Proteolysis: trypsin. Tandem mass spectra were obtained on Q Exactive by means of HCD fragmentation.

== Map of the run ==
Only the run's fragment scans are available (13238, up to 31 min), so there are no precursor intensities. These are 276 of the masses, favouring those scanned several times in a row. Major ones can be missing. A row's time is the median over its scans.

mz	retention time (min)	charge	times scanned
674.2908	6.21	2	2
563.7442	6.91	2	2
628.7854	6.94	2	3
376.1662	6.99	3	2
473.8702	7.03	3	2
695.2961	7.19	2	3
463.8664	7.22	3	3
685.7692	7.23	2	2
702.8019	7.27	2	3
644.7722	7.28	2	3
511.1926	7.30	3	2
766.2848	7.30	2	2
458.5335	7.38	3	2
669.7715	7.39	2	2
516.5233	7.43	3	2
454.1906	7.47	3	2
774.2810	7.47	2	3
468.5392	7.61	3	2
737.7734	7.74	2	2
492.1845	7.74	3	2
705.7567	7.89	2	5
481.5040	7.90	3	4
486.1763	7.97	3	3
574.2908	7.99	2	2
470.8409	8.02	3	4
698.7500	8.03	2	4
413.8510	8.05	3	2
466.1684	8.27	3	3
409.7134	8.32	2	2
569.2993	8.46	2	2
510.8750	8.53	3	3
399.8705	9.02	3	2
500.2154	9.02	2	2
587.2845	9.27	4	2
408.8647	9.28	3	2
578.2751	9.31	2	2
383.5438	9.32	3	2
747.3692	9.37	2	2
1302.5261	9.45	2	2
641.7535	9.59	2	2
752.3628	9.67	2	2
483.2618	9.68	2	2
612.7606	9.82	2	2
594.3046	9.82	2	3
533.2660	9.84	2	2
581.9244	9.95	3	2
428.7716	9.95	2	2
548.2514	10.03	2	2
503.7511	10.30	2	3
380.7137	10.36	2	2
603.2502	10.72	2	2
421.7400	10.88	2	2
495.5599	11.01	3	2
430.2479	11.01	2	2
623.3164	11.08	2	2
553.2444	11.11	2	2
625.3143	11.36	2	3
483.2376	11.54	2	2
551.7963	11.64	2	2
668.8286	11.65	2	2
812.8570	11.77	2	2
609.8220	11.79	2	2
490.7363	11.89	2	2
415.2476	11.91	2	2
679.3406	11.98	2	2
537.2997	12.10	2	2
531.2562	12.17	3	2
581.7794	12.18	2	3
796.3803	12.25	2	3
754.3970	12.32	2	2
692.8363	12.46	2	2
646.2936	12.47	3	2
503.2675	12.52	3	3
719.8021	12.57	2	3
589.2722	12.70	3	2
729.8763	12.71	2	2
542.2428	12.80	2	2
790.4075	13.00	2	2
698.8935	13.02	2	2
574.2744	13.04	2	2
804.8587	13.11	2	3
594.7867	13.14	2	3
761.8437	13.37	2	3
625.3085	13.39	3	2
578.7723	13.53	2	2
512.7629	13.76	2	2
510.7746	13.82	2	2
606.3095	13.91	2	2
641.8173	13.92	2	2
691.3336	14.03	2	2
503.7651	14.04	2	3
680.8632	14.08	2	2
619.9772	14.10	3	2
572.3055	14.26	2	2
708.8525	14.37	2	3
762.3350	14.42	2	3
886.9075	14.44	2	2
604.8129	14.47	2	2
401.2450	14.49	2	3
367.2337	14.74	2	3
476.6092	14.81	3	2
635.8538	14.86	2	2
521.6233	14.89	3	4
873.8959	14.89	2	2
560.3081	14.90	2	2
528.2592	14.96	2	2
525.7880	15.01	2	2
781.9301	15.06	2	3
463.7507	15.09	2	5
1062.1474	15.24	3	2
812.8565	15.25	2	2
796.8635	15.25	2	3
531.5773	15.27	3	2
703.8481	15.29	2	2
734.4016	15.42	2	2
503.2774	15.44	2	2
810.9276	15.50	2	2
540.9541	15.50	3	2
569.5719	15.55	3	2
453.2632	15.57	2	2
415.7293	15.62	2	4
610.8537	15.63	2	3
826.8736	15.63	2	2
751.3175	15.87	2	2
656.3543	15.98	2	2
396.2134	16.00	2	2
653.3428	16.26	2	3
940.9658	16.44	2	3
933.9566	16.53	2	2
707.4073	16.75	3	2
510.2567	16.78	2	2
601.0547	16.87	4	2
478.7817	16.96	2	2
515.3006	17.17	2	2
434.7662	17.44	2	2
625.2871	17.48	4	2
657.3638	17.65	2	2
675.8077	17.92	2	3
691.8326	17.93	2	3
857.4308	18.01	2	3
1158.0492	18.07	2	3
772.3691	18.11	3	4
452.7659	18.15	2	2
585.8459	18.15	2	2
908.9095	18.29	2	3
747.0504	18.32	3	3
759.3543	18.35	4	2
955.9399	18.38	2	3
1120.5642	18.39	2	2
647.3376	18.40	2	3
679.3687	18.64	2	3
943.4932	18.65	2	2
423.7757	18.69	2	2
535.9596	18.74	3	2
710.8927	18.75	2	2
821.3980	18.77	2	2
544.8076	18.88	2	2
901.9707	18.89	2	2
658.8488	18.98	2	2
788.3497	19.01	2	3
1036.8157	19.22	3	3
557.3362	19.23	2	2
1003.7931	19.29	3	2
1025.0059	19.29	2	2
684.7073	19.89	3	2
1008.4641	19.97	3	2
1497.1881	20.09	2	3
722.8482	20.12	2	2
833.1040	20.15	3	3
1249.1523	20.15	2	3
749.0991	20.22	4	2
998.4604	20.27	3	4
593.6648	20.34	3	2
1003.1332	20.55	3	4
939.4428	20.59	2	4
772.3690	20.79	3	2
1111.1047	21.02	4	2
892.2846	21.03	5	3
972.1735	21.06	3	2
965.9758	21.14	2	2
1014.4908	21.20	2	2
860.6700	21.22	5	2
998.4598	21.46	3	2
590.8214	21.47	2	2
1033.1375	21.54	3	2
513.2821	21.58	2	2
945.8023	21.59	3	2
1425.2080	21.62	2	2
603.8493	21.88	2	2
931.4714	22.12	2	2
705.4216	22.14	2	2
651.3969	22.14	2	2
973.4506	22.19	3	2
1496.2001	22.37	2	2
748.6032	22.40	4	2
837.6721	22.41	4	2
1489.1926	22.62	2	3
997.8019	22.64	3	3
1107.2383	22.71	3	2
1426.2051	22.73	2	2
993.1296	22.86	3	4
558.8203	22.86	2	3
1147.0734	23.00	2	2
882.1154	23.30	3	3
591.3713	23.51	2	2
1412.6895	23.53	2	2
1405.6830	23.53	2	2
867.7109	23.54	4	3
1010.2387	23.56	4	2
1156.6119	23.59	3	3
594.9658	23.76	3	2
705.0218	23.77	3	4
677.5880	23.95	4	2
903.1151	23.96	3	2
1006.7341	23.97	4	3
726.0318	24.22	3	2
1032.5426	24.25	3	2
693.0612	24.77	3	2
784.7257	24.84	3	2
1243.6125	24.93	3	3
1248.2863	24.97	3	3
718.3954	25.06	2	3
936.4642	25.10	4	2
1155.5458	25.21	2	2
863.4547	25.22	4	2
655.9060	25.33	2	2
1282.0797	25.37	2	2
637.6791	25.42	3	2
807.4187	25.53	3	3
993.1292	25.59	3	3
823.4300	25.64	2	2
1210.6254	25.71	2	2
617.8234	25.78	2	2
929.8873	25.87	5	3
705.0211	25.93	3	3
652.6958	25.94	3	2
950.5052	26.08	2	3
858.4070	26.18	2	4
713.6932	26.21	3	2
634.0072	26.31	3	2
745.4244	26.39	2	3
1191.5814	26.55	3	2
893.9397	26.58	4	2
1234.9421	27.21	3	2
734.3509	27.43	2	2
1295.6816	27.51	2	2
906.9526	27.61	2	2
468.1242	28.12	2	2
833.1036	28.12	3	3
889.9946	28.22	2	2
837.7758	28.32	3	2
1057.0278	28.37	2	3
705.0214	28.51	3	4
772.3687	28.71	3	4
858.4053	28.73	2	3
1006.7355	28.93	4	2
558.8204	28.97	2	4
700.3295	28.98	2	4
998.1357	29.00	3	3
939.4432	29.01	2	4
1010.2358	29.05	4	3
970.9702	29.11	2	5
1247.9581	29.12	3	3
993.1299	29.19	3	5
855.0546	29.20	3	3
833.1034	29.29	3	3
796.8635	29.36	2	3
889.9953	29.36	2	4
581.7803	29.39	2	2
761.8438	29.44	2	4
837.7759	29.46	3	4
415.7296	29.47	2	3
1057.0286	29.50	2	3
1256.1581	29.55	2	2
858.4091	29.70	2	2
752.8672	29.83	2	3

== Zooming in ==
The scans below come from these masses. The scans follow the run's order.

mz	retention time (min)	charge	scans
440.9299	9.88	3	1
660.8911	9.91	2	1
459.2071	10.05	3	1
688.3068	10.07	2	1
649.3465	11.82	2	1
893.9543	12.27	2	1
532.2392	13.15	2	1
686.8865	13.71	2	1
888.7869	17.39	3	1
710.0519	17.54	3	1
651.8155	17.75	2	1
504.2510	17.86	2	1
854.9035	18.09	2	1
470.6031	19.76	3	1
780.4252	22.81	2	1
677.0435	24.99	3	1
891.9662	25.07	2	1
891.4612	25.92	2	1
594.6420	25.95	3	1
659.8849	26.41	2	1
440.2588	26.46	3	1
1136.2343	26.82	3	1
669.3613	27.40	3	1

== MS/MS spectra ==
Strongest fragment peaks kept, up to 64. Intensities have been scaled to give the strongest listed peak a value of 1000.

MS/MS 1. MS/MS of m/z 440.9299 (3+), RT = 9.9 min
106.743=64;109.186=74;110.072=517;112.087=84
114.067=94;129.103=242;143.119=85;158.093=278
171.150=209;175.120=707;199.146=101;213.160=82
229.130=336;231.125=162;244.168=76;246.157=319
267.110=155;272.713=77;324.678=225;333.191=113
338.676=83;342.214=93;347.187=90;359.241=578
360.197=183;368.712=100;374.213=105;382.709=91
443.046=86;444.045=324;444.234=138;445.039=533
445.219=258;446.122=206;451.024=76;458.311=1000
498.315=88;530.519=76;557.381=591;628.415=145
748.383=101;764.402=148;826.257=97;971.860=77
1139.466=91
Possible peptides:
- IKHENAAVVIAR (very high)
Marked peaks:
m/z 110.072: H immonium
m/z 112.087: R-NH3 immonium
m/z 158.093: y1-NH3
m/z 171.150: VV-CO internal
m/z 175.120: y1
m/z 199.146: VV internal
m/z 213.160: VI internal
m/z 229.130: y2-NH3
m/z 246.157: y2
m/z 267.110: HE internal
m/z 338.676: b6-NH3++
m/z 342.214: y3-NH3
m/z 347.187: b6++
m/z 359.241: y3
m/z 382.709: b7++
m/z 458.311: y4
m/z 557.381: y5
m/z 628.415: y6
m/z 764.402: b7

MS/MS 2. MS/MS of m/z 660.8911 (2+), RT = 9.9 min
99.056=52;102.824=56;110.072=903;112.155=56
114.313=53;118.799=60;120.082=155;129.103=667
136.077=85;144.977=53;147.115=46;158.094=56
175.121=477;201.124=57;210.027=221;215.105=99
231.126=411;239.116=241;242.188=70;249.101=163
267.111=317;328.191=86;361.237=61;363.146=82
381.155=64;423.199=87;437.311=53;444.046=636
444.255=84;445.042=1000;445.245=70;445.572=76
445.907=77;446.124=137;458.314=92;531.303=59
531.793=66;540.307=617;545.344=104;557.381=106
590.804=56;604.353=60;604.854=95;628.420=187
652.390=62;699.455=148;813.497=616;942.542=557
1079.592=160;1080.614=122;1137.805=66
The same neutral mass as scan 1, at another charge and at about the same time. Recurring here: that scan's y1, y4, y5 and y6.
Possible peptides:
- IKHENAAVVIAR (very high)
Marked peaks:
m/z 110.072: H immonium
m/z 158.094: y1-NH3
m/z 175.121: y1
m/z 239.116: HE-CO internal
m/z 242.188: b2
m/z 249.101: HE-H2O internal
m/z 267.111: HE internal
m/z 361.237: b3-H2O
m/z 363.146: HEN-H2O internal
m/z 381.155: HEN internal
m/z 458.314: y4
m/z 531.303: y10-H2O++
m/z 531.793: y10-NH3++
m/z 540.307: y10++
m/z 557.381: y5
m/z 604.353: y11++
m/z 628.420: y6
m/z 652.390: precursor-NH3++
m/z 699.455: y7
m/z 813.497: y8
m/z 942.542: y9
m/z 1079.592: y10

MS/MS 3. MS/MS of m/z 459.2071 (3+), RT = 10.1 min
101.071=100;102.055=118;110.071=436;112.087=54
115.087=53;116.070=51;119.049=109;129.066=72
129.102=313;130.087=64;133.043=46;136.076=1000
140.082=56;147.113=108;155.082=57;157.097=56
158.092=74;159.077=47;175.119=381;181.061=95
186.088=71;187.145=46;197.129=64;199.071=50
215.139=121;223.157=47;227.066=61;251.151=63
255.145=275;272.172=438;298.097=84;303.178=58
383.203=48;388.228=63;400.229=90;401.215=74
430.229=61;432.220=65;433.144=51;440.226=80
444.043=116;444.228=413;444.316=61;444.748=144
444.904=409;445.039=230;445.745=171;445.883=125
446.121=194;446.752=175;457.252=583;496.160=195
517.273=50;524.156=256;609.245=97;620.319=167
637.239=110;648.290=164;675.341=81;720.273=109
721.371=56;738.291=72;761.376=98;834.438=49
Possible peptides:
- EDC[+57.0215]HLTYGQPR (very high)
Marked peaks:
m/z 101.071: Q immonium
m/z 102.055: a1
m/z 110.071: H immonium
m/z 112.087: R-NH3 immonium
m/z 133.043: C(cam) immonium
m/z 136.076: Y immonium
m/z 158.092: y1-NH3
m/z 175.119: y1
m/z 186.088: GQ internal
m/z 187.145: LT-CO internal
m/z 197.129: LT-H2O internal
m/z 215.139: LT internal
m/z 223.157: HL-CO internal
m/z 227.066: b2-H2O
m/z 251.151: HL internal
m/z 255.145: y2-NH3
m/z 272.172: y2
m/z 298.097: C[+57.0215]H internal
m/z 383.203: y3-NH3
m/z 400.229: y3
m/z 440.226: y4-NH3
m/z 457.252: y4
m/z 524.156: b4-H2O
m/z 620.319: y5
m/z 637.239: b5-H2O
m/z 721.371: y6
m/z 738.291: b6-H2O
m/z 834.438: y7

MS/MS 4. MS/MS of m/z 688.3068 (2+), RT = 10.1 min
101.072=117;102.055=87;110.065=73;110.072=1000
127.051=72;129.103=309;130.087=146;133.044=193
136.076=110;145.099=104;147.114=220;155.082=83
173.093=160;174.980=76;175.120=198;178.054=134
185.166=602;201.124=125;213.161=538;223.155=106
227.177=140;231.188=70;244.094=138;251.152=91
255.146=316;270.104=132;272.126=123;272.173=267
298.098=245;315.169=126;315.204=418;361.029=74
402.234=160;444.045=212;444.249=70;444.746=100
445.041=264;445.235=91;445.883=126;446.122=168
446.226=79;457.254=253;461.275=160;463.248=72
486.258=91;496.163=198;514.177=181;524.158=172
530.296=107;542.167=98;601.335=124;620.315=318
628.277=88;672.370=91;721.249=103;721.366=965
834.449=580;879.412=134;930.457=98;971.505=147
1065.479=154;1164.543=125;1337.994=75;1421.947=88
The same neutral mass as scan 3, at another charge and at about the same time. Shared peaks include scan 3's y1, y2, y4, y5, y6 and y7.
Possible peptides:
- EDC[+57.0215]HLTYGQPR (very high)
Marked peaks:
m/z 101.072: Q immonium
m/z 102.055: a1
m/z 110.072: H immonium
m/z 133.044: C(cam) immonium
m/z 136.076: Y immonium
m/z 175.120: y1
m/z 255.146: y2-NH3
m/z 272.173: y2
m/z 457.254: y4
m/z 486.258: y8++
m/z 514.177: a4
m/z 524.158: b4-H2O
m/z 542.167: b4
m/z 620.315: y5
m/z 721.366: y6
m/z 834.449: y7
m/z 971.505: y8

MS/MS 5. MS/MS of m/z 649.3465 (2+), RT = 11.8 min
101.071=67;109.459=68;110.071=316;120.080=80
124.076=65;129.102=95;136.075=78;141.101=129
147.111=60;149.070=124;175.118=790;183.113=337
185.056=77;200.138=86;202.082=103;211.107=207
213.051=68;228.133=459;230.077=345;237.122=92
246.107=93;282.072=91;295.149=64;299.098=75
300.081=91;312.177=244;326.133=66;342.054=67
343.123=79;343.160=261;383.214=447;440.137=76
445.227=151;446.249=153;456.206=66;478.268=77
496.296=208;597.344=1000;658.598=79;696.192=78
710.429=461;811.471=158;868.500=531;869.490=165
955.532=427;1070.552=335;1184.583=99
Possible peptides:
- INDSGTITLAHR (very high)
Marked peaks:
m/z 110.071: H immonium
m/z 175.118: y1
m/z 200.138: a2
m/z 202.082: ND-CO internal
m/z 211.107: b2-NH3
m/z 228.133: b2
m/z 230.077: ND internal
m/z 246.107: SGT internal
m/z 295.149: y2-NH3
m/z 312.177: y2
m/z 326.133: b3-NH3
m/z 343.160: b3
m/z 383.214: y3
m/z 478.268: y9++
m/z 496.296: y4
m/z 597.344: y5
m/z 710.429: y6
m/z 811.471: y7
m/z 868.500: y8
m/z 955.532: y9
m/z 1070.552: y10
m/z 1184.583: y11

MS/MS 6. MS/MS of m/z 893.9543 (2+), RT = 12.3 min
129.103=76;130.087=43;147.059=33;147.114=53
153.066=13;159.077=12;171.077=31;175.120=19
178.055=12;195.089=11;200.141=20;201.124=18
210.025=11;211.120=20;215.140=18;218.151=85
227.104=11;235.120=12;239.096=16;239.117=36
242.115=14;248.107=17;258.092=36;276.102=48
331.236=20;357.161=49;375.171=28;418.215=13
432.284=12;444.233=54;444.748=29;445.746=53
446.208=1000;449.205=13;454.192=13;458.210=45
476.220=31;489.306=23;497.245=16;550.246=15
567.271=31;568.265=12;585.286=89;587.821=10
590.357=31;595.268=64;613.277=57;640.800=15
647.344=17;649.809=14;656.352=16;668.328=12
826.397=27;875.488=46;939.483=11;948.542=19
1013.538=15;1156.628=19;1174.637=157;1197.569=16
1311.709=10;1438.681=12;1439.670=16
Possible peptides:
- C[+71.0371]TVTHPESGTLTGTIAK (moderate)
Marked peaks:
m/z 129.103: y1-H2O
m/z 130.087: y1-NH3
m/z 147.059: a1
m/z 147.114: y1
m/z 200.141: y2-H2O
m/z 201.124: y2-NH3
m/z 218.151: y2
m/z 248.107: a2
m/z 258.092: b2-H2O
m/z 276.102: b2
m/z 331.236: y3
m/z 357.161: b3-H2O
m/z 375.171: b3
m/z 432.284: y4
m/z 458.210: b4-H2O
m/z 476.220: b4
m/z 489.306: y5
m/z 585.286: a5
m/z 587.821: y12++
m/z 590.357: y6
m/z 595.268: b5-H2O
m/z 613.277: b5
m/z 640.800: b12-H2O++
m/z 647.344: y13-H2O++
m/z 649.809: b12++
m/z 656.352: y13++
m/z 948.542: y10
m/z 1156.628: y12-H2O
m/z 1174.637: y12
m/z 1197.569: b11
m/z 1311.709: y13
m/z 1438.681: b14-H2O

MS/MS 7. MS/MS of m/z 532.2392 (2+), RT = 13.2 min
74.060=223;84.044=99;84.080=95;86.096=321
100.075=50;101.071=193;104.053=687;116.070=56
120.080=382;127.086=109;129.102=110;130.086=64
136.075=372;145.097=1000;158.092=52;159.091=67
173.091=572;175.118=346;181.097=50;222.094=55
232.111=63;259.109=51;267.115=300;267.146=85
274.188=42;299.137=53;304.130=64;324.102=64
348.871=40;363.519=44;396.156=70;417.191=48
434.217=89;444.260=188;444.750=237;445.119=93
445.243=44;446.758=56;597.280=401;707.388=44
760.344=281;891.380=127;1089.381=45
Possible peptides:
- TAMYYC[+57.0215]VR (very high)
Marked peaks:
m/z 74.060: a1
m/z 104.053: M immonium
m/z 136.075: Y immonium
m/z 145.097: a2
m/z 158.092: y1-NH3
m/z 173.091: b2
m/z 175.118: y1
m/z 274.188: y2
m/z 304.130: b3
m/z 324.102: YC[+57.0215] internal
m/z 417.191: y3-NH3
m/z 434.217: y3
m/z 597.280: y4
m/z 760.344: y5
m/z 891.380: y6

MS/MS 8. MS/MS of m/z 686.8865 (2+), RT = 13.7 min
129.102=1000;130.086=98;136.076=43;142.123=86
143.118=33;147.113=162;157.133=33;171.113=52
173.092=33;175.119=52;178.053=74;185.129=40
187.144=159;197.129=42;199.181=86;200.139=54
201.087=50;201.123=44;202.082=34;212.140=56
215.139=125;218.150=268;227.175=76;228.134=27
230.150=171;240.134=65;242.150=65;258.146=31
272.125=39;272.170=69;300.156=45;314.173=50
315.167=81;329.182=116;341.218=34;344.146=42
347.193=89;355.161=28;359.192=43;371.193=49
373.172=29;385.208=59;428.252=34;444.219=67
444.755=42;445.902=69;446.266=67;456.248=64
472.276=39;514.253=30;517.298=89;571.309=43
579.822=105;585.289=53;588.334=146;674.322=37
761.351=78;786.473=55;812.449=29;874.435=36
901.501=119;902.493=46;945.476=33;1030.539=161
Possible peptides: no reliable match

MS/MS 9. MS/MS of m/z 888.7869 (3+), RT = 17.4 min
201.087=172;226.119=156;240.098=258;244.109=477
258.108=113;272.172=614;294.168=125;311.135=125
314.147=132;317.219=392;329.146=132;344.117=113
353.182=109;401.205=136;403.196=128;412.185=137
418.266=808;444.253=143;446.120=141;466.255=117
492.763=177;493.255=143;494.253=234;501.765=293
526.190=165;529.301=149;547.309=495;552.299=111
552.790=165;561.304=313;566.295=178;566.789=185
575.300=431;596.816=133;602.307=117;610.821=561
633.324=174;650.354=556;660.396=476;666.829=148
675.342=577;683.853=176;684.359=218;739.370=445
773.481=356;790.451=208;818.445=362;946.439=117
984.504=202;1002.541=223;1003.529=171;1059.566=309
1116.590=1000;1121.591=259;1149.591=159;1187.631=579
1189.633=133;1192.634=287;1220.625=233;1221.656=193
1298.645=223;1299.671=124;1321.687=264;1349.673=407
Possible peptides:
- WGIHRPAPSFAEQAGGNDLLETGIK (very high)
Marked peaks:
m/z 201.087: AE internal
m/z 240.098: EQ-H2O internal
m/z 244.109: b2
m/z 258.108: EQ internal
m/z 294.168: HR internal
m/z 311.135: AEQ-H2O internal
m/z 314.147: QAGG internal
m/z 317.219: y3
m/z 329.146: AEQ internal
m/z 353.182: PAPS internal
m/z 401.205: b7-NH3++
m/z 403.196: APSF internal
m/z 418.266: y4
m/z 466.255: a4
m/z 492.763: b9-H2O++
m/z 493.255: b9-NH3++
m/z 494.253: b4
m/z 501.765: b9++
m/z 529.301: y5-H2O
m/z 547.309: y5
m/z 566.295: b10-H2O++
m/z 566.789: b10-NH3++
m/z 575.300: b10++
m/z 602.307: b11-NH3++
m/z 610.821: b11++
m/z 633.324: b5-NH3
m/z 650.354: b5
m/z 660.396: y6
m/z 666.829: b12-NH3++
m/z 675.342: b12++
m/z 739.370: b13++
m/z 773.481: y7
m/z 790.451: a7
m/z 818.445: b7
m/z 946.439: b18++
m/z 984.504: b9-H2O
m/z 1002.541: b9
m/z 1059.566: y10
m/z 1116.590: y11
m/z 1149.591: b10
m/z 1187.631: y12
m/z 1192.634: a11
m/z 1220.625: b11
m/z 1298.645: y13-NH3
m/z 1321.687: a12
m/z 1349.673: b12

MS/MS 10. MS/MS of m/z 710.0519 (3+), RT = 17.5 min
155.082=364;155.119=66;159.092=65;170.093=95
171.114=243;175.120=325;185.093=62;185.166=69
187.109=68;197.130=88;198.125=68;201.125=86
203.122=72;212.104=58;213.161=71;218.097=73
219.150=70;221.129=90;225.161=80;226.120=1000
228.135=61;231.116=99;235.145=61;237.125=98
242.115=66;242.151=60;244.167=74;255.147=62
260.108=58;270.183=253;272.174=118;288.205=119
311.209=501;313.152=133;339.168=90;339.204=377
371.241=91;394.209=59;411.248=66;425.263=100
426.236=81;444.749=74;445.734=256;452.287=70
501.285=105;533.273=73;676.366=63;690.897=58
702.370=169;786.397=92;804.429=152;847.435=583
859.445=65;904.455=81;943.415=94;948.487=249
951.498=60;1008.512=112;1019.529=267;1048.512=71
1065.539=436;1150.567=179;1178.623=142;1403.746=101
Possible peptides:
- PGAIISVSPGAIGGFGANHHLR (very high)
Marked peaks:
m/z 155.082: b2
m/z 171.114: IG internal
m/z 175.120: y1
m/z 185.093: SP internal
m/z 187.109: SV internal
m/z 198.125: a3
m/z 201.125: IS internal
m/z 226.120: b3
m/z 228.135: IGG internal
m/z 242.115: SPG internal
m/z 242.151: GAI internal
m/z 288.205: y2
m/z 311.209: a4
m/z 313.152: SPGA internal
m/z 339.204: b4
m/z 425.263: y3
m/z 452.287: b5
m/z 533.273: y10++
m/z 676.366: y5
m/z 702.370: y14++
m/z 804.429: y7
m/z 951.498: y8
m/z 1008.512: y9
m/z 1048.512: y10-NH3
m/z 1065.539: y10
m/z 1178.623: y11
m/z 1403.746: y14

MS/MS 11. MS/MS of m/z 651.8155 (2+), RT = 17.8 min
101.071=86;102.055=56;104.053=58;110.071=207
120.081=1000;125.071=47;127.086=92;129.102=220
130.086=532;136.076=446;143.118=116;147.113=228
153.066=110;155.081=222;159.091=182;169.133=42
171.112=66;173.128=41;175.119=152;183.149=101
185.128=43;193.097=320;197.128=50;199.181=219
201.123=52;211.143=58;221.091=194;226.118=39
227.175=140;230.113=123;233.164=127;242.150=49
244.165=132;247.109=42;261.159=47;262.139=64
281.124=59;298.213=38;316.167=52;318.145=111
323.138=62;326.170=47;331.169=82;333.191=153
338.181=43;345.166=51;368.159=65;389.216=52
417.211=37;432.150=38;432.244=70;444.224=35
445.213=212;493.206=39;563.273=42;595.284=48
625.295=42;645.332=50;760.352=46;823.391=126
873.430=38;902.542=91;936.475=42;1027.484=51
Possible peptides:
- LPGYVM[+15.9949]YEWK via the M+1 peak (low)
Marked peaks:
m/z 102.055: E immonium
m/z 104.053: M immonium
m/z 129.102: y1-H2O
m/z 130.086: y1-NH3
m/z 136.076: Y immonium
m/z 147.113: y1
m/z 159.091: W immonium
m/z 183.149: a2
m/z 211.143: b2
m/z 316.167: y2-NH3
m/z 318.145: PGY internal
m/z 333.191: y2
m/z 417.211: PGYV internal
m/z 444.224: y3-H2O
m/z 445.213: y3-NH3
m/z 625.295: y4
m/z 1027.484: y8-CH4SO

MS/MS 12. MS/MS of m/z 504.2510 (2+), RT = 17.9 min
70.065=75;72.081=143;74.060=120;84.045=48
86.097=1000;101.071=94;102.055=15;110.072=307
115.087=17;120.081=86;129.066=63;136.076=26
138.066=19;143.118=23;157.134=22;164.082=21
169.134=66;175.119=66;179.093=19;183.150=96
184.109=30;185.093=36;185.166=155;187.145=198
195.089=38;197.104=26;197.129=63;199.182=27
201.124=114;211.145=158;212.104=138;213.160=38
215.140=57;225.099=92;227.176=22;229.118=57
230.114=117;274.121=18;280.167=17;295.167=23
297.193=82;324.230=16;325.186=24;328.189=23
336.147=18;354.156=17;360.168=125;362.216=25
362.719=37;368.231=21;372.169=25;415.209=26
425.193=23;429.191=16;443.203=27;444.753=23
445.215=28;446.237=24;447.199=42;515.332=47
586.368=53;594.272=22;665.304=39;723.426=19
Possible peptides:
- GATLAFSHGF (very high)
Marked peaks:
m/z 74.060: T immonium
m/z 86.097: L/I immonium
m/z 101.071: a2
m/z 110.072: H immonium
m/z 120.081: F immonium
m/z 129.066: b2
m/z 187.145: TL-CO internal
m/z 195.089: HG internal
m/z 197.104: SH-CO internal
m/z 197.129: TL-H2O internal
m/z 212.104: b3-H2O
m/z 215.140: TL internal
m/z 225.099: SH internal
m/z 230.114: b3
m/z 325.186: b4-H2O
m/z 354.156: FSH-H2O internal
m/z 360.168: y3
m/z 372.169: FSH internal
m/z 429.191: y4-H2O
m/z 443.203: AFSH internal
m/z 447.199: y4
m/z 594.272: y5
m/z 665.304: y6

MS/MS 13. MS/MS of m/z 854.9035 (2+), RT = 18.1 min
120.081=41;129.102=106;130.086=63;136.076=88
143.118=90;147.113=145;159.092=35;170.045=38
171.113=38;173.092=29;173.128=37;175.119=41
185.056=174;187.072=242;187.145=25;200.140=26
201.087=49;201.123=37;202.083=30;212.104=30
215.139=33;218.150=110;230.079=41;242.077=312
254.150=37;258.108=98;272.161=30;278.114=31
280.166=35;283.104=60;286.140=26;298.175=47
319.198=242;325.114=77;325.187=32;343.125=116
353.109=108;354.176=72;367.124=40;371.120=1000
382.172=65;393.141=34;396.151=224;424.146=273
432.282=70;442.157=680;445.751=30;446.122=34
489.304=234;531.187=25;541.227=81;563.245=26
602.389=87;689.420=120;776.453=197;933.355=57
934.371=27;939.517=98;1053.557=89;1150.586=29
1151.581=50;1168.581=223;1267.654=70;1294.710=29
Possible peptides:
- SN[-17.0265]GEAVDNYSSLGLTAK (moderate)
Marked peaks:
m/z 129.102: y1-H2O
m/z 130.086: y1-NH3
m/z 136.076: Y immonium
m/z 143.118: AV-CO internal
m/z 147.113: y1
m/z 171.113: AV internal
m/z 173.092: TA internal
m/z 185.056: b2
m/z 187.072: GE internal
m/z 187.145: LT-CO internal
m/z 200.140: y2-H2O
m/z 201.087: EA internal
m/z 201.123: y2-NH3
m/z 202.083: DN-CO internal
m/z 215.139: LT internal
m/z 218.150: y2
m/z 230.079: DN internal
m/z 242.077: b3
m/z 254.150: GLT-H2O internal
m/z 258.108: GEA internal
m/z 272.161: GLT internal
m/z 278.114: NY internal
m/z 286.140: AVD internal
m/z 319.198: y3
m/z 343.125: a4
m/z 353.109: b4-H2O
m/z 371.120: b4
m/z 393.141: DNY internal
m/z 424.146: b5-H2O
m/z 432.282: y4
m/z 442.157: b5
m/z 489.304: y5
m/z 541.227: b6
m/z 602.389: y6
m/z 689.420: y7
m/z 776.453: y8
m/z 933.355: b9
m/z 939.517: y9
m/z 1053.557: y10
m/z 1168.581: y11
m/z 1267.654: y12

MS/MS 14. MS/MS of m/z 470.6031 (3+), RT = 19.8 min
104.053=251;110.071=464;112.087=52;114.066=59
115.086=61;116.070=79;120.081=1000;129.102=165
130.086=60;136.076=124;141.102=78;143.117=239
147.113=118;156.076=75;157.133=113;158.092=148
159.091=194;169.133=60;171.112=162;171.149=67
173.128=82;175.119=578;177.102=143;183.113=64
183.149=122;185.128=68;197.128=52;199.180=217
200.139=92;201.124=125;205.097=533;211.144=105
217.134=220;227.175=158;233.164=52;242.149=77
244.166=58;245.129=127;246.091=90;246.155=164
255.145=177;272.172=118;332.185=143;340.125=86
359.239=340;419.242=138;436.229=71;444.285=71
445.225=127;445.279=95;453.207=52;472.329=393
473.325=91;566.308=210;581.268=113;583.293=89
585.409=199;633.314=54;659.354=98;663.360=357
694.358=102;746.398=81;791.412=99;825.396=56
Possible peptides:
- IQHSDLMILLAR (very high)
Marked peaks:
m/z 104.053: M immonium
m/z 110.071: H immonium
m/z 112.087: R-NH3 immonium
m/z 158.092: y1-NH3
m/z 175.119: y1
m/z 242.149: b2
m/z 246.155: y2
m/z 340.125: HSD internal
m/z 359.239: y3
m/z 453.207: HSDL internal
m/z 472.329: y4
m/z 581.268: b5
m/z 585.409: y5
m/z 694.358: b6
m/z 825.396: b7

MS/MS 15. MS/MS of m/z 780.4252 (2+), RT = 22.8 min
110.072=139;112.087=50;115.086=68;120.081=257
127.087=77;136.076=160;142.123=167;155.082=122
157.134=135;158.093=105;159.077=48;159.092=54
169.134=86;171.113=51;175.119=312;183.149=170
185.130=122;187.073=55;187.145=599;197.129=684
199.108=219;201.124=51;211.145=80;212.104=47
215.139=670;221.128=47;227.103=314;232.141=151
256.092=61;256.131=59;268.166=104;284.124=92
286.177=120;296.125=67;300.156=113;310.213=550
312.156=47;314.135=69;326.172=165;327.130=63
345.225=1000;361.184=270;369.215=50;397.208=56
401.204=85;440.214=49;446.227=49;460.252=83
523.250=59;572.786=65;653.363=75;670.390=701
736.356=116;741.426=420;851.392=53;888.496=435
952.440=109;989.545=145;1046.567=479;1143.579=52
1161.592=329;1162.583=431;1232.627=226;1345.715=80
Possible peptides:
- ITLADGTFAPLDLGR (very high)
Marked peaks:
m/z 112.087: R-NH3 immonium
m/z 120.081: F immonium
m/z 157.134: LA-CO internal
m/z 158.093: y1-NH3
m/z 159.077: GT internal
m/z 171.113: LG internal
m/z 175.119: y1
m/z 183.149: PL-CO internal
m/z 185.130: LA internal
m/z 187.073: AD internal
m/z 187.145: a2
m/z 197.129: b2-H2O
m/z 211.145: PL internal
m/z 215.139: b2
m/z 232.141: y2
m/z 268.166: TLA-H2O internal
m/z 286.177: TLA internal
m/z 300.156: LAD internal
m/z 310.213: b3-H2O
m/z 326.172: PLD internal
m/z 345.225: y3
m/z 397.208: APLD internal
m/z 401.204: TLAD internal
m/z 460.252: y4
m/z 572.786: y11-NH3++
m/z 653.363: y6-NH3
m/z 670.390: y6
m/z 741.426: y7
m/z 888.496: y8
m/z 989.545: y9
m/z 1046.567: y10
m/z 1143.579: y11-H2O
m/z 1161.592: y11
m/z 1232.627: y12
m/z 1345.715: y13

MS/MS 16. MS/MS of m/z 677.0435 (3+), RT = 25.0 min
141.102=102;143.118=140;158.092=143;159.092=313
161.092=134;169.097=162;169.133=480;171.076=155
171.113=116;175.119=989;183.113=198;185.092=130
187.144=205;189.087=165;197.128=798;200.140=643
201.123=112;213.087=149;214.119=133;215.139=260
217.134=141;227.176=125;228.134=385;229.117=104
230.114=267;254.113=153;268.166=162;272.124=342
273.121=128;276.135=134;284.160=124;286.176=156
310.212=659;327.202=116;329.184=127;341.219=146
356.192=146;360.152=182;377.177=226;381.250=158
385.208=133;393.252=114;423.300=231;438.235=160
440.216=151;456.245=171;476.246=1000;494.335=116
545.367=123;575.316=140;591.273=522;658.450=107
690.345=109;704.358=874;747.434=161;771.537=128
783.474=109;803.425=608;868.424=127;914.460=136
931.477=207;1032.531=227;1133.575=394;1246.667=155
Possible peptides:
- TSTLAPVLITTQVLDVSDR (very high)
Marked peaks:
m/z 141.102: AP-CO internal
m/z 158.092: y1-NH3
m/z 161.092: a2
m/z 169.097: AP internal
m/z 169.133: PV-CO internal
m/z 171.076: b2-H2O
m/z 175.119: y1
m/z 187.144: TL-CO internal
m/z 189.087: b2
m/z 197.128: PV internal
m/z 200.140: QV-CO internal
m/z 201.123: LD-CO internal
m/z 215.139: TL internal
m/z 227.176: LI internal
m/z 228.134: QV internal
m/z 229.117: LD internal
m/z 230.114: y4-NH3++
m/z 268.166: APV internal
m/z 272.124: b3-H2O
m/z 273.121: y2-NH3
m/z 286.176: TLA internal
m/z 310.212: PVL internal
m/z 329.184: TQV internal
m/z 341.219: QVL internal
m/z 360.152: y3-NH3
m/z 377.177: y3
m/z 381.250: LAPV internal
m/z 385.208: b4-H2O
m/z 456.245: b5-H2O
m/z 476.246: y4
m/z 591.273: y5
m/z 704.358: y6
m/z 803.425: y7
m/z 914.460: y8-NH3
m/z 931.477: y8
m/z 1032.531: y9
m/z 1133.575: y10
m/z 1246.667: y11

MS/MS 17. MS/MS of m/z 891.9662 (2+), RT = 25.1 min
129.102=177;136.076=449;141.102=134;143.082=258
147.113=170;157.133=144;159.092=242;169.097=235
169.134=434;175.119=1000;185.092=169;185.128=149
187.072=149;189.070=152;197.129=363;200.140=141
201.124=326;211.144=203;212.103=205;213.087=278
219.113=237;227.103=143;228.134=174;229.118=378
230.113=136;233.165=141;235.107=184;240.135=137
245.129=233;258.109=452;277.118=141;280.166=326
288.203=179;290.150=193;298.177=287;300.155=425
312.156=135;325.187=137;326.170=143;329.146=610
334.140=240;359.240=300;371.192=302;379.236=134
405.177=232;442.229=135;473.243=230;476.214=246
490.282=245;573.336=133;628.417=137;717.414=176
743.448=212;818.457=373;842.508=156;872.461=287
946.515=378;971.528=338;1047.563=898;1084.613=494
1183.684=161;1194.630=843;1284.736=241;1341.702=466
Possible peptides:
- AAIDAFFTQTNLMALR (very high)
Marked peaks:
m/z 143.082: b2
m/z 175.119: y1
m/z 288.203: y2
m/z 300.155: AID internal
m/z 334.140: DAF internal
m/z 359.240: y3
m/z 371.192: b4
m/z 442.229: b5
m/z 490.282: y4
m/z 717.414: y6
m/z 818.457: y7
m/z 946.515: y8
m/z 1047.563: y9
m/z 1194.630: y10
m/z 1341.702: y11

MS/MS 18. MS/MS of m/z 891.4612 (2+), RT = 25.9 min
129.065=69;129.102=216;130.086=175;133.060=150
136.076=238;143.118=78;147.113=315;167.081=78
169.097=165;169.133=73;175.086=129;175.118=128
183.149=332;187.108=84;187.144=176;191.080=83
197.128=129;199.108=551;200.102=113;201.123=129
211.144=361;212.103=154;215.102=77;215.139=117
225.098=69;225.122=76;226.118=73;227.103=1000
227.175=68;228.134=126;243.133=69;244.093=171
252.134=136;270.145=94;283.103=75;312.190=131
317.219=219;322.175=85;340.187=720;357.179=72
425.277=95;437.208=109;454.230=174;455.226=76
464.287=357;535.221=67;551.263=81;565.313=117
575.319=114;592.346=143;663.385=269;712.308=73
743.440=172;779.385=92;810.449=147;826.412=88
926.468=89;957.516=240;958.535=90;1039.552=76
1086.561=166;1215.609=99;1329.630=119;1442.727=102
Possible peptides:
- LPELNEEFFAQFGIK (very high)
Marked peaks:
m/z 129.102: y1-H2O
m/z 130.086: y1-NH3
m/z 147.113: y1
m/z 183.149: a2
m/z 199.108: PE-CO internal
m/z 200.102: AQ internal
m/z 211.144: b2
m/z 215.139: EL-CO internal
m/z 225.122: EL-H2O internal
m/z 227.103: PE internal
m/z 228.134: LN internal
m/z 243.133: EL internal
m/z 244.093: NE internal
m/z 312.190: a3
m/z 317.219: y3
m/z 322.175: b3-H2O
m/z 340.187: b3
m/z 357.179: ELN internal
m/z 454.230: PELN internal
m/z 464.287: y4
m/z 575.319: y5-NH3
m/z 592.346: y5
m/z 663.385: y6
m/z 810.449: y7
m/z 826.412: y14-NH3++
m/z 957.516: y8
m/z 1086.561: y9
m/z 1215.609: y10
m/z 1329.630: y11
m/z 1442.727: y12

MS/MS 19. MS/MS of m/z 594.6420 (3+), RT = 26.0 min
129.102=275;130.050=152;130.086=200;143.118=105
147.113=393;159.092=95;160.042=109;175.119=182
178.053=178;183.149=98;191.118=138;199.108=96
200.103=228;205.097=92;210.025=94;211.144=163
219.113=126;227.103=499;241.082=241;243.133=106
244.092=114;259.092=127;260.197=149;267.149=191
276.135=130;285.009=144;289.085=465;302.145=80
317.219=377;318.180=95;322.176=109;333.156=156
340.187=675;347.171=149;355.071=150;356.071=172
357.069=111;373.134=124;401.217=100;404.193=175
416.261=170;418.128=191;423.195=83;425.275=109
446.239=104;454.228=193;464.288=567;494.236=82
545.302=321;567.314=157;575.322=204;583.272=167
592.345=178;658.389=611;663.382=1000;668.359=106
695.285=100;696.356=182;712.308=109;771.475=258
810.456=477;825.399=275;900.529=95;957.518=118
Same neutral mass as scan 18, in a different charge state and at about the same time. Shared peaks include that scan's b3, y1, y3, y4, y5, y6, y7 and y8.
Possible peptides:
- LPELNEEFFAQFGIK (very high)
Marked peaks:
m/z 129.102: y1-H2O
m/z 130.086: y1-NH3
m/z 147.113: y1
m/z 183.149: a2
m/z 191.118: FA-CO internal
m/z 199.108: PE-CO internal
m/z 200.103: AQ internal
m/z 205.097: FG internal
m/z 211.144: b2
m/z 219.113: FA internal
m/z 227.103: PE internal
m/z 241.082: EE-H2O internal
m/z 243.133: EL internal
m/z 244.092: NE internal
m/z 259.092: EE internal
m/z 260.197: y2
m/z 276.135: QF internal
m/z 317.219: y3
m/z 318.180: FGI internal
m/z 322.176: b3-H2O
m/z 333.156: QFG internal
m/z 340.187: b3
m/z 347.171: FAQ internal
m/z 373.134: NEE internal
m/z 404.193: AQFG internal
m/z 446.239: QFGI internal
m/z 454.228: PELN internal
m/z 464.288: y4
m/z 494.236: FFAQ internal
m/z 567.314: b5
m/z 575.322: y5-NH3
m/z 583.272: PELNE internal
m/z 592.345: y5
m/z 663.382: y6
m/z 668.359: a6
m/z 696.356: b6
m/z 810.456: y7
m/z 825.399: b7
m/z 957.518: y8

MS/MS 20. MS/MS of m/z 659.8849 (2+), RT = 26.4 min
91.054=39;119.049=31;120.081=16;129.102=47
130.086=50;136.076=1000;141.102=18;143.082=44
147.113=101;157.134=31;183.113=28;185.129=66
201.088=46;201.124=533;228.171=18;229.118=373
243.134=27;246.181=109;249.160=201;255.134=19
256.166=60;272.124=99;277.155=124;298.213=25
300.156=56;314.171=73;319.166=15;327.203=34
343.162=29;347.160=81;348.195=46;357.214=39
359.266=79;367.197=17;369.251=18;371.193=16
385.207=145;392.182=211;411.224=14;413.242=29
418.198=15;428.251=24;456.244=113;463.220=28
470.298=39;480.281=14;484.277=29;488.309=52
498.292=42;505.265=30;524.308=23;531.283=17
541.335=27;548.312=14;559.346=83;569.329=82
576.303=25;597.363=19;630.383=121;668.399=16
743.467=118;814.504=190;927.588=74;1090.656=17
Possible peptides:
- DLYLALAAEIVK (very high)
Marked peaks:
m/z 129.102: y1-H2O
m/z 130.086: y1-NH3
m/z 136.076: Y immonium
m/z 143.082: AA internal
m/z 147.113: y1
m/z 157.134: LA-CO internal
m/z 185.129: LA internal
m/z 201.088: AE internal
m/z 201.124: a2
m/z 228.171: y2-H2O
m/z 229.118: b2
m/z 243.134: EI internal
m/z 246.181: y2
m/z 249.160: LY-CO internal
m/z 256.166: ALA internal
m/z 272.124: AAE internal
m/z 277.155: LY internal
m/z 298.213: LAL internal
m/z 314.171: AEI internal
m/z 327.203: ALAA internal
m/z 359.266: y3
m/z 369.251: LALA internal
m/z 385.207: LAAE internal
m/z 392.182: b3
m/z 413.242: AEIV internal
m/z 470.298: y4-H2O
m/z 488.309: y4
m/z 505.265: b4
m/z 541.335: y5-H2O
m/z 548.312: a5
m/z 559.346: y5
m/z 576.303: b5
m/z 630.383: y6
m/z 743.467: y7
m/z 814.504: y8
m/z 927.588: y9
m/z 1090.656: y10

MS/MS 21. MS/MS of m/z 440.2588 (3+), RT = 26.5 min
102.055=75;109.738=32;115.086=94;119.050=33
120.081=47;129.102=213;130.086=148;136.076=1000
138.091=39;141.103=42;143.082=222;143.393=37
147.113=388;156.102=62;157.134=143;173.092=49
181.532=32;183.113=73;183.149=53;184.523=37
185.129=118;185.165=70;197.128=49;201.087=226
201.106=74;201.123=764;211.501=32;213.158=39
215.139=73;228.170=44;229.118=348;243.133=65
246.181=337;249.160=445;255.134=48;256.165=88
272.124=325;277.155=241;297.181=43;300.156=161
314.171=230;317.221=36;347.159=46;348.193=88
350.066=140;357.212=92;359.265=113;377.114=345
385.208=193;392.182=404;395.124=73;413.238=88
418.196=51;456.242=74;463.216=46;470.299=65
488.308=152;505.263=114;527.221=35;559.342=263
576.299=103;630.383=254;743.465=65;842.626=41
The same neutral mass as scan 20, in a different charge state and at about the same time. The peaks in common include that scan's b5, y1, y2, y3, y4, y5, y6 and y7.
Possible peptides:
- DLYLALAAEIVK (very high)
Marked peaks:
m/z 102.055: E immonium
m/z 115.086: AA-CO internal
m/z 129.102: y1-H2O
m/z 130.086: y1-NH3
m/z 136.076: Y immonium
m/z 143.082: AA internal
m/z 147.113: y1
m/z 157.134: LA-CO internal
m/z 173.092: AE-CO internal
m/z 185.129: LA internal
m/z 185.165: IV-CO internal
m/z 201.087: AE internal
m/z 201.123: a2
m/z 213.158: IV internal
m/z 215.139: EI-CO internal
m/z 228.170: y2-H2O
m/z 229.118: b2
m/z 243.133: EI internal
m/z 246.181: y2
m/z 249.160: LY-CO internal
m/z 256.165: ALA internal
m/z 272.124: AAE internal
m/z 277.155: LY internal
m/z 314.171: AEI internal
m/z 348.193: YLA internal
m/z 359.265: y3
m/z 385.208: LAAE internal
m/z 392.182: b3
m/z 413.238: AEIV internal
m/z 470.299: y4-H2O
m/z 488.308: y4
m/z 505.263: b4
m/z 559.342: y5
m/z 576.299: b5
m/z 630.383: y6
m/z 743.465: y7

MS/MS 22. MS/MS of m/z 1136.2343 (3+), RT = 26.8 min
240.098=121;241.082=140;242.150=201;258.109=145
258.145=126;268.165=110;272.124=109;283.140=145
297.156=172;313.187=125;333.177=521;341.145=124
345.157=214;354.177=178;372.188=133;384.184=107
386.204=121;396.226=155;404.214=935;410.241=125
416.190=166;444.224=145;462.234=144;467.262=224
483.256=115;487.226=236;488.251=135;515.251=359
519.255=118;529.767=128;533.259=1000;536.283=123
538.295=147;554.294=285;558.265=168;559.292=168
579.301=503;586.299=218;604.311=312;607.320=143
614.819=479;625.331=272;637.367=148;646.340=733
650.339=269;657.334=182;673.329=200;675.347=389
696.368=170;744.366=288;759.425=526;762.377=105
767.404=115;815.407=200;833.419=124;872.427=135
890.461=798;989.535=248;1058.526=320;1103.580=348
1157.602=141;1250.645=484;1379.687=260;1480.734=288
Possible peptides:
- FGVSAAAASAGPAVAAVAAEEQTEFNVMLLEAGEK (very high)
Marked peaks:
m/z 240.098: EQ-H2O internal
m/z 242.150: AVA internal
m/z 258.109: EQ internal
m/z 258.145: y2-H2O
m/z 268.165: PAV internal
m/z 272.124: AAE internal
m/z 297.156: AGPA internal
m/z 313.187: AVAA internal
m/z 333.177: y3
m/z 345.157: NVM internal
m/z 386.204: y4-H2O
m/z 404.214: y4
m/z 410.241: PAVAA internal
m/z 444.224: b5-H2O
m/z 462.234: b5
m/z 515.251: y5-H2O
m/z 533.259: y5
m/z 586.299: b7-H2O
m/z 604.311: b7
m/z 646.340: y6
m/z 657.334: b8-H2O
m/z 675.347: b8
m/z 744.366: b9-H2O
m/z 759.425: y7
m/z 762.377: b9
m/z 815.407: b10-H2O
m/z 833.419: b10
m/z 872.427: b11-H2O
m/z 890.461: y8
m/z 989.535: y9
m/z 1058.526: b13
m/z 1103.580: y10
m/z 1157.602: b14
m/z 1250.645: y11
m/z 1379.687: y12
m/z 1480.734: y13

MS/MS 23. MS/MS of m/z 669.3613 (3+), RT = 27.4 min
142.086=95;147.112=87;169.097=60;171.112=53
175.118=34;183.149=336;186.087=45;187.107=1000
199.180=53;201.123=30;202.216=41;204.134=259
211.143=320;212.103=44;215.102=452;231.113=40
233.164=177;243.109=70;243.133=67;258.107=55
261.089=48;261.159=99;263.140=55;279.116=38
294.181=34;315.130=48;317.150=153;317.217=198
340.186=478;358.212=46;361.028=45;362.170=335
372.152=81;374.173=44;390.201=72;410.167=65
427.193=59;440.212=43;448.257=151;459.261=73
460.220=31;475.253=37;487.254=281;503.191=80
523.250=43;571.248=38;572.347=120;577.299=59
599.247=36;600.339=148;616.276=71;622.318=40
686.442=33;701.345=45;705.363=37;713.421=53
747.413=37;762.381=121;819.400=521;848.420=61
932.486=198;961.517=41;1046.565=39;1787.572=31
Possible peptides:
- DVFIPLEFLIGGQEMLGK (very high)
Marked peaks:
m/z 147.112: y1
m/z 171.112: IG internal
m/z 183.149: IP-CO internal
m/z 186.087: GQ internal
m/z 187.107: a2
m/z 204.134: y2
m/z 211.143: IP internal
m/z 215.102: b2
m/z 233.164: FI-CO internal
m/z 243.109: GGQ internal
m/z 243.133: LE internal
m/z 258.107: QE internal
m/z 261.089: EM internal
m/z 261.159: FI internal
m/z 315.130: GQE internal
m/z 317.217: y3
m/z 340.186: PLE internal
m/z 358.212: FIP internal
m/z 362.170: b3
m/z 372.152: GGQE internal
m/z 374.173: EML internal
m/z 390.201: LEF internal
m/z 448.257: y4
m/z 475.253: b4
m/z 487.254: PLEF internal
m/z 577.299: y5
m/z 600.339: PLEFL internal
m/z 705.363: y6
m/z 713.421: PLEFLI internal
m/z 762.381: y7
m/z 819.400: y8
m/z 932.486: y9

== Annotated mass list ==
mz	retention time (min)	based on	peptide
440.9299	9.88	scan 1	IKHENAAVVIAR
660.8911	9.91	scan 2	IKHENAAVVIAR
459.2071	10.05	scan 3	EDC[+57.0215]HLTYGQPR
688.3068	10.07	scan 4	EDC[+57.0215]HLTYGQPR
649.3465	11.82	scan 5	INDSGTITLAHR
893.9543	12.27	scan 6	C[+71.0371]TVTHPESGTLTGTIAK (uncertain)
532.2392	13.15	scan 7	TAMYYC[+57.0215]VR
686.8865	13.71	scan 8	unlabelled
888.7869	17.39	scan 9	WGIHRPAPSFAEQAGGNDLLETGIK
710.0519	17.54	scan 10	PGAIISVSPGAIGGFGANHHLR
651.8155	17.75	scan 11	LPGYVM[+15.9949]YEWK via the M+1 peak (only a guess)
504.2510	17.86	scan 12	GATLAFSHGF
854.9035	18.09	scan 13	SN[-17.0265]GEAVDNYSSLGLTAK (uncertain)
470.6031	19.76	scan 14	IQHSDLMILLAR
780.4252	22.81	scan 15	ITLADGTFAPLDLGR
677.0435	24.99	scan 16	TSTLAPVLITTQVLDVSDR
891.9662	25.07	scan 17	AAIDAFFTQTNLMALR
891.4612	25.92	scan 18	LPELNEEFFAQFGIK
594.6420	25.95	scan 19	LPELNEEFFAQFGIK
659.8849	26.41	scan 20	DLYLALAAEIVK
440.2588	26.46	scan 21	DLYLALAAEIVK
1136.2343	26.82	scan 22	FGVSAAAASAGPAVAAVAAEEQTEFNVMLLEAGEK
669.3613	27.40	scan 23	DVFIPLEFLIGGQEMLGK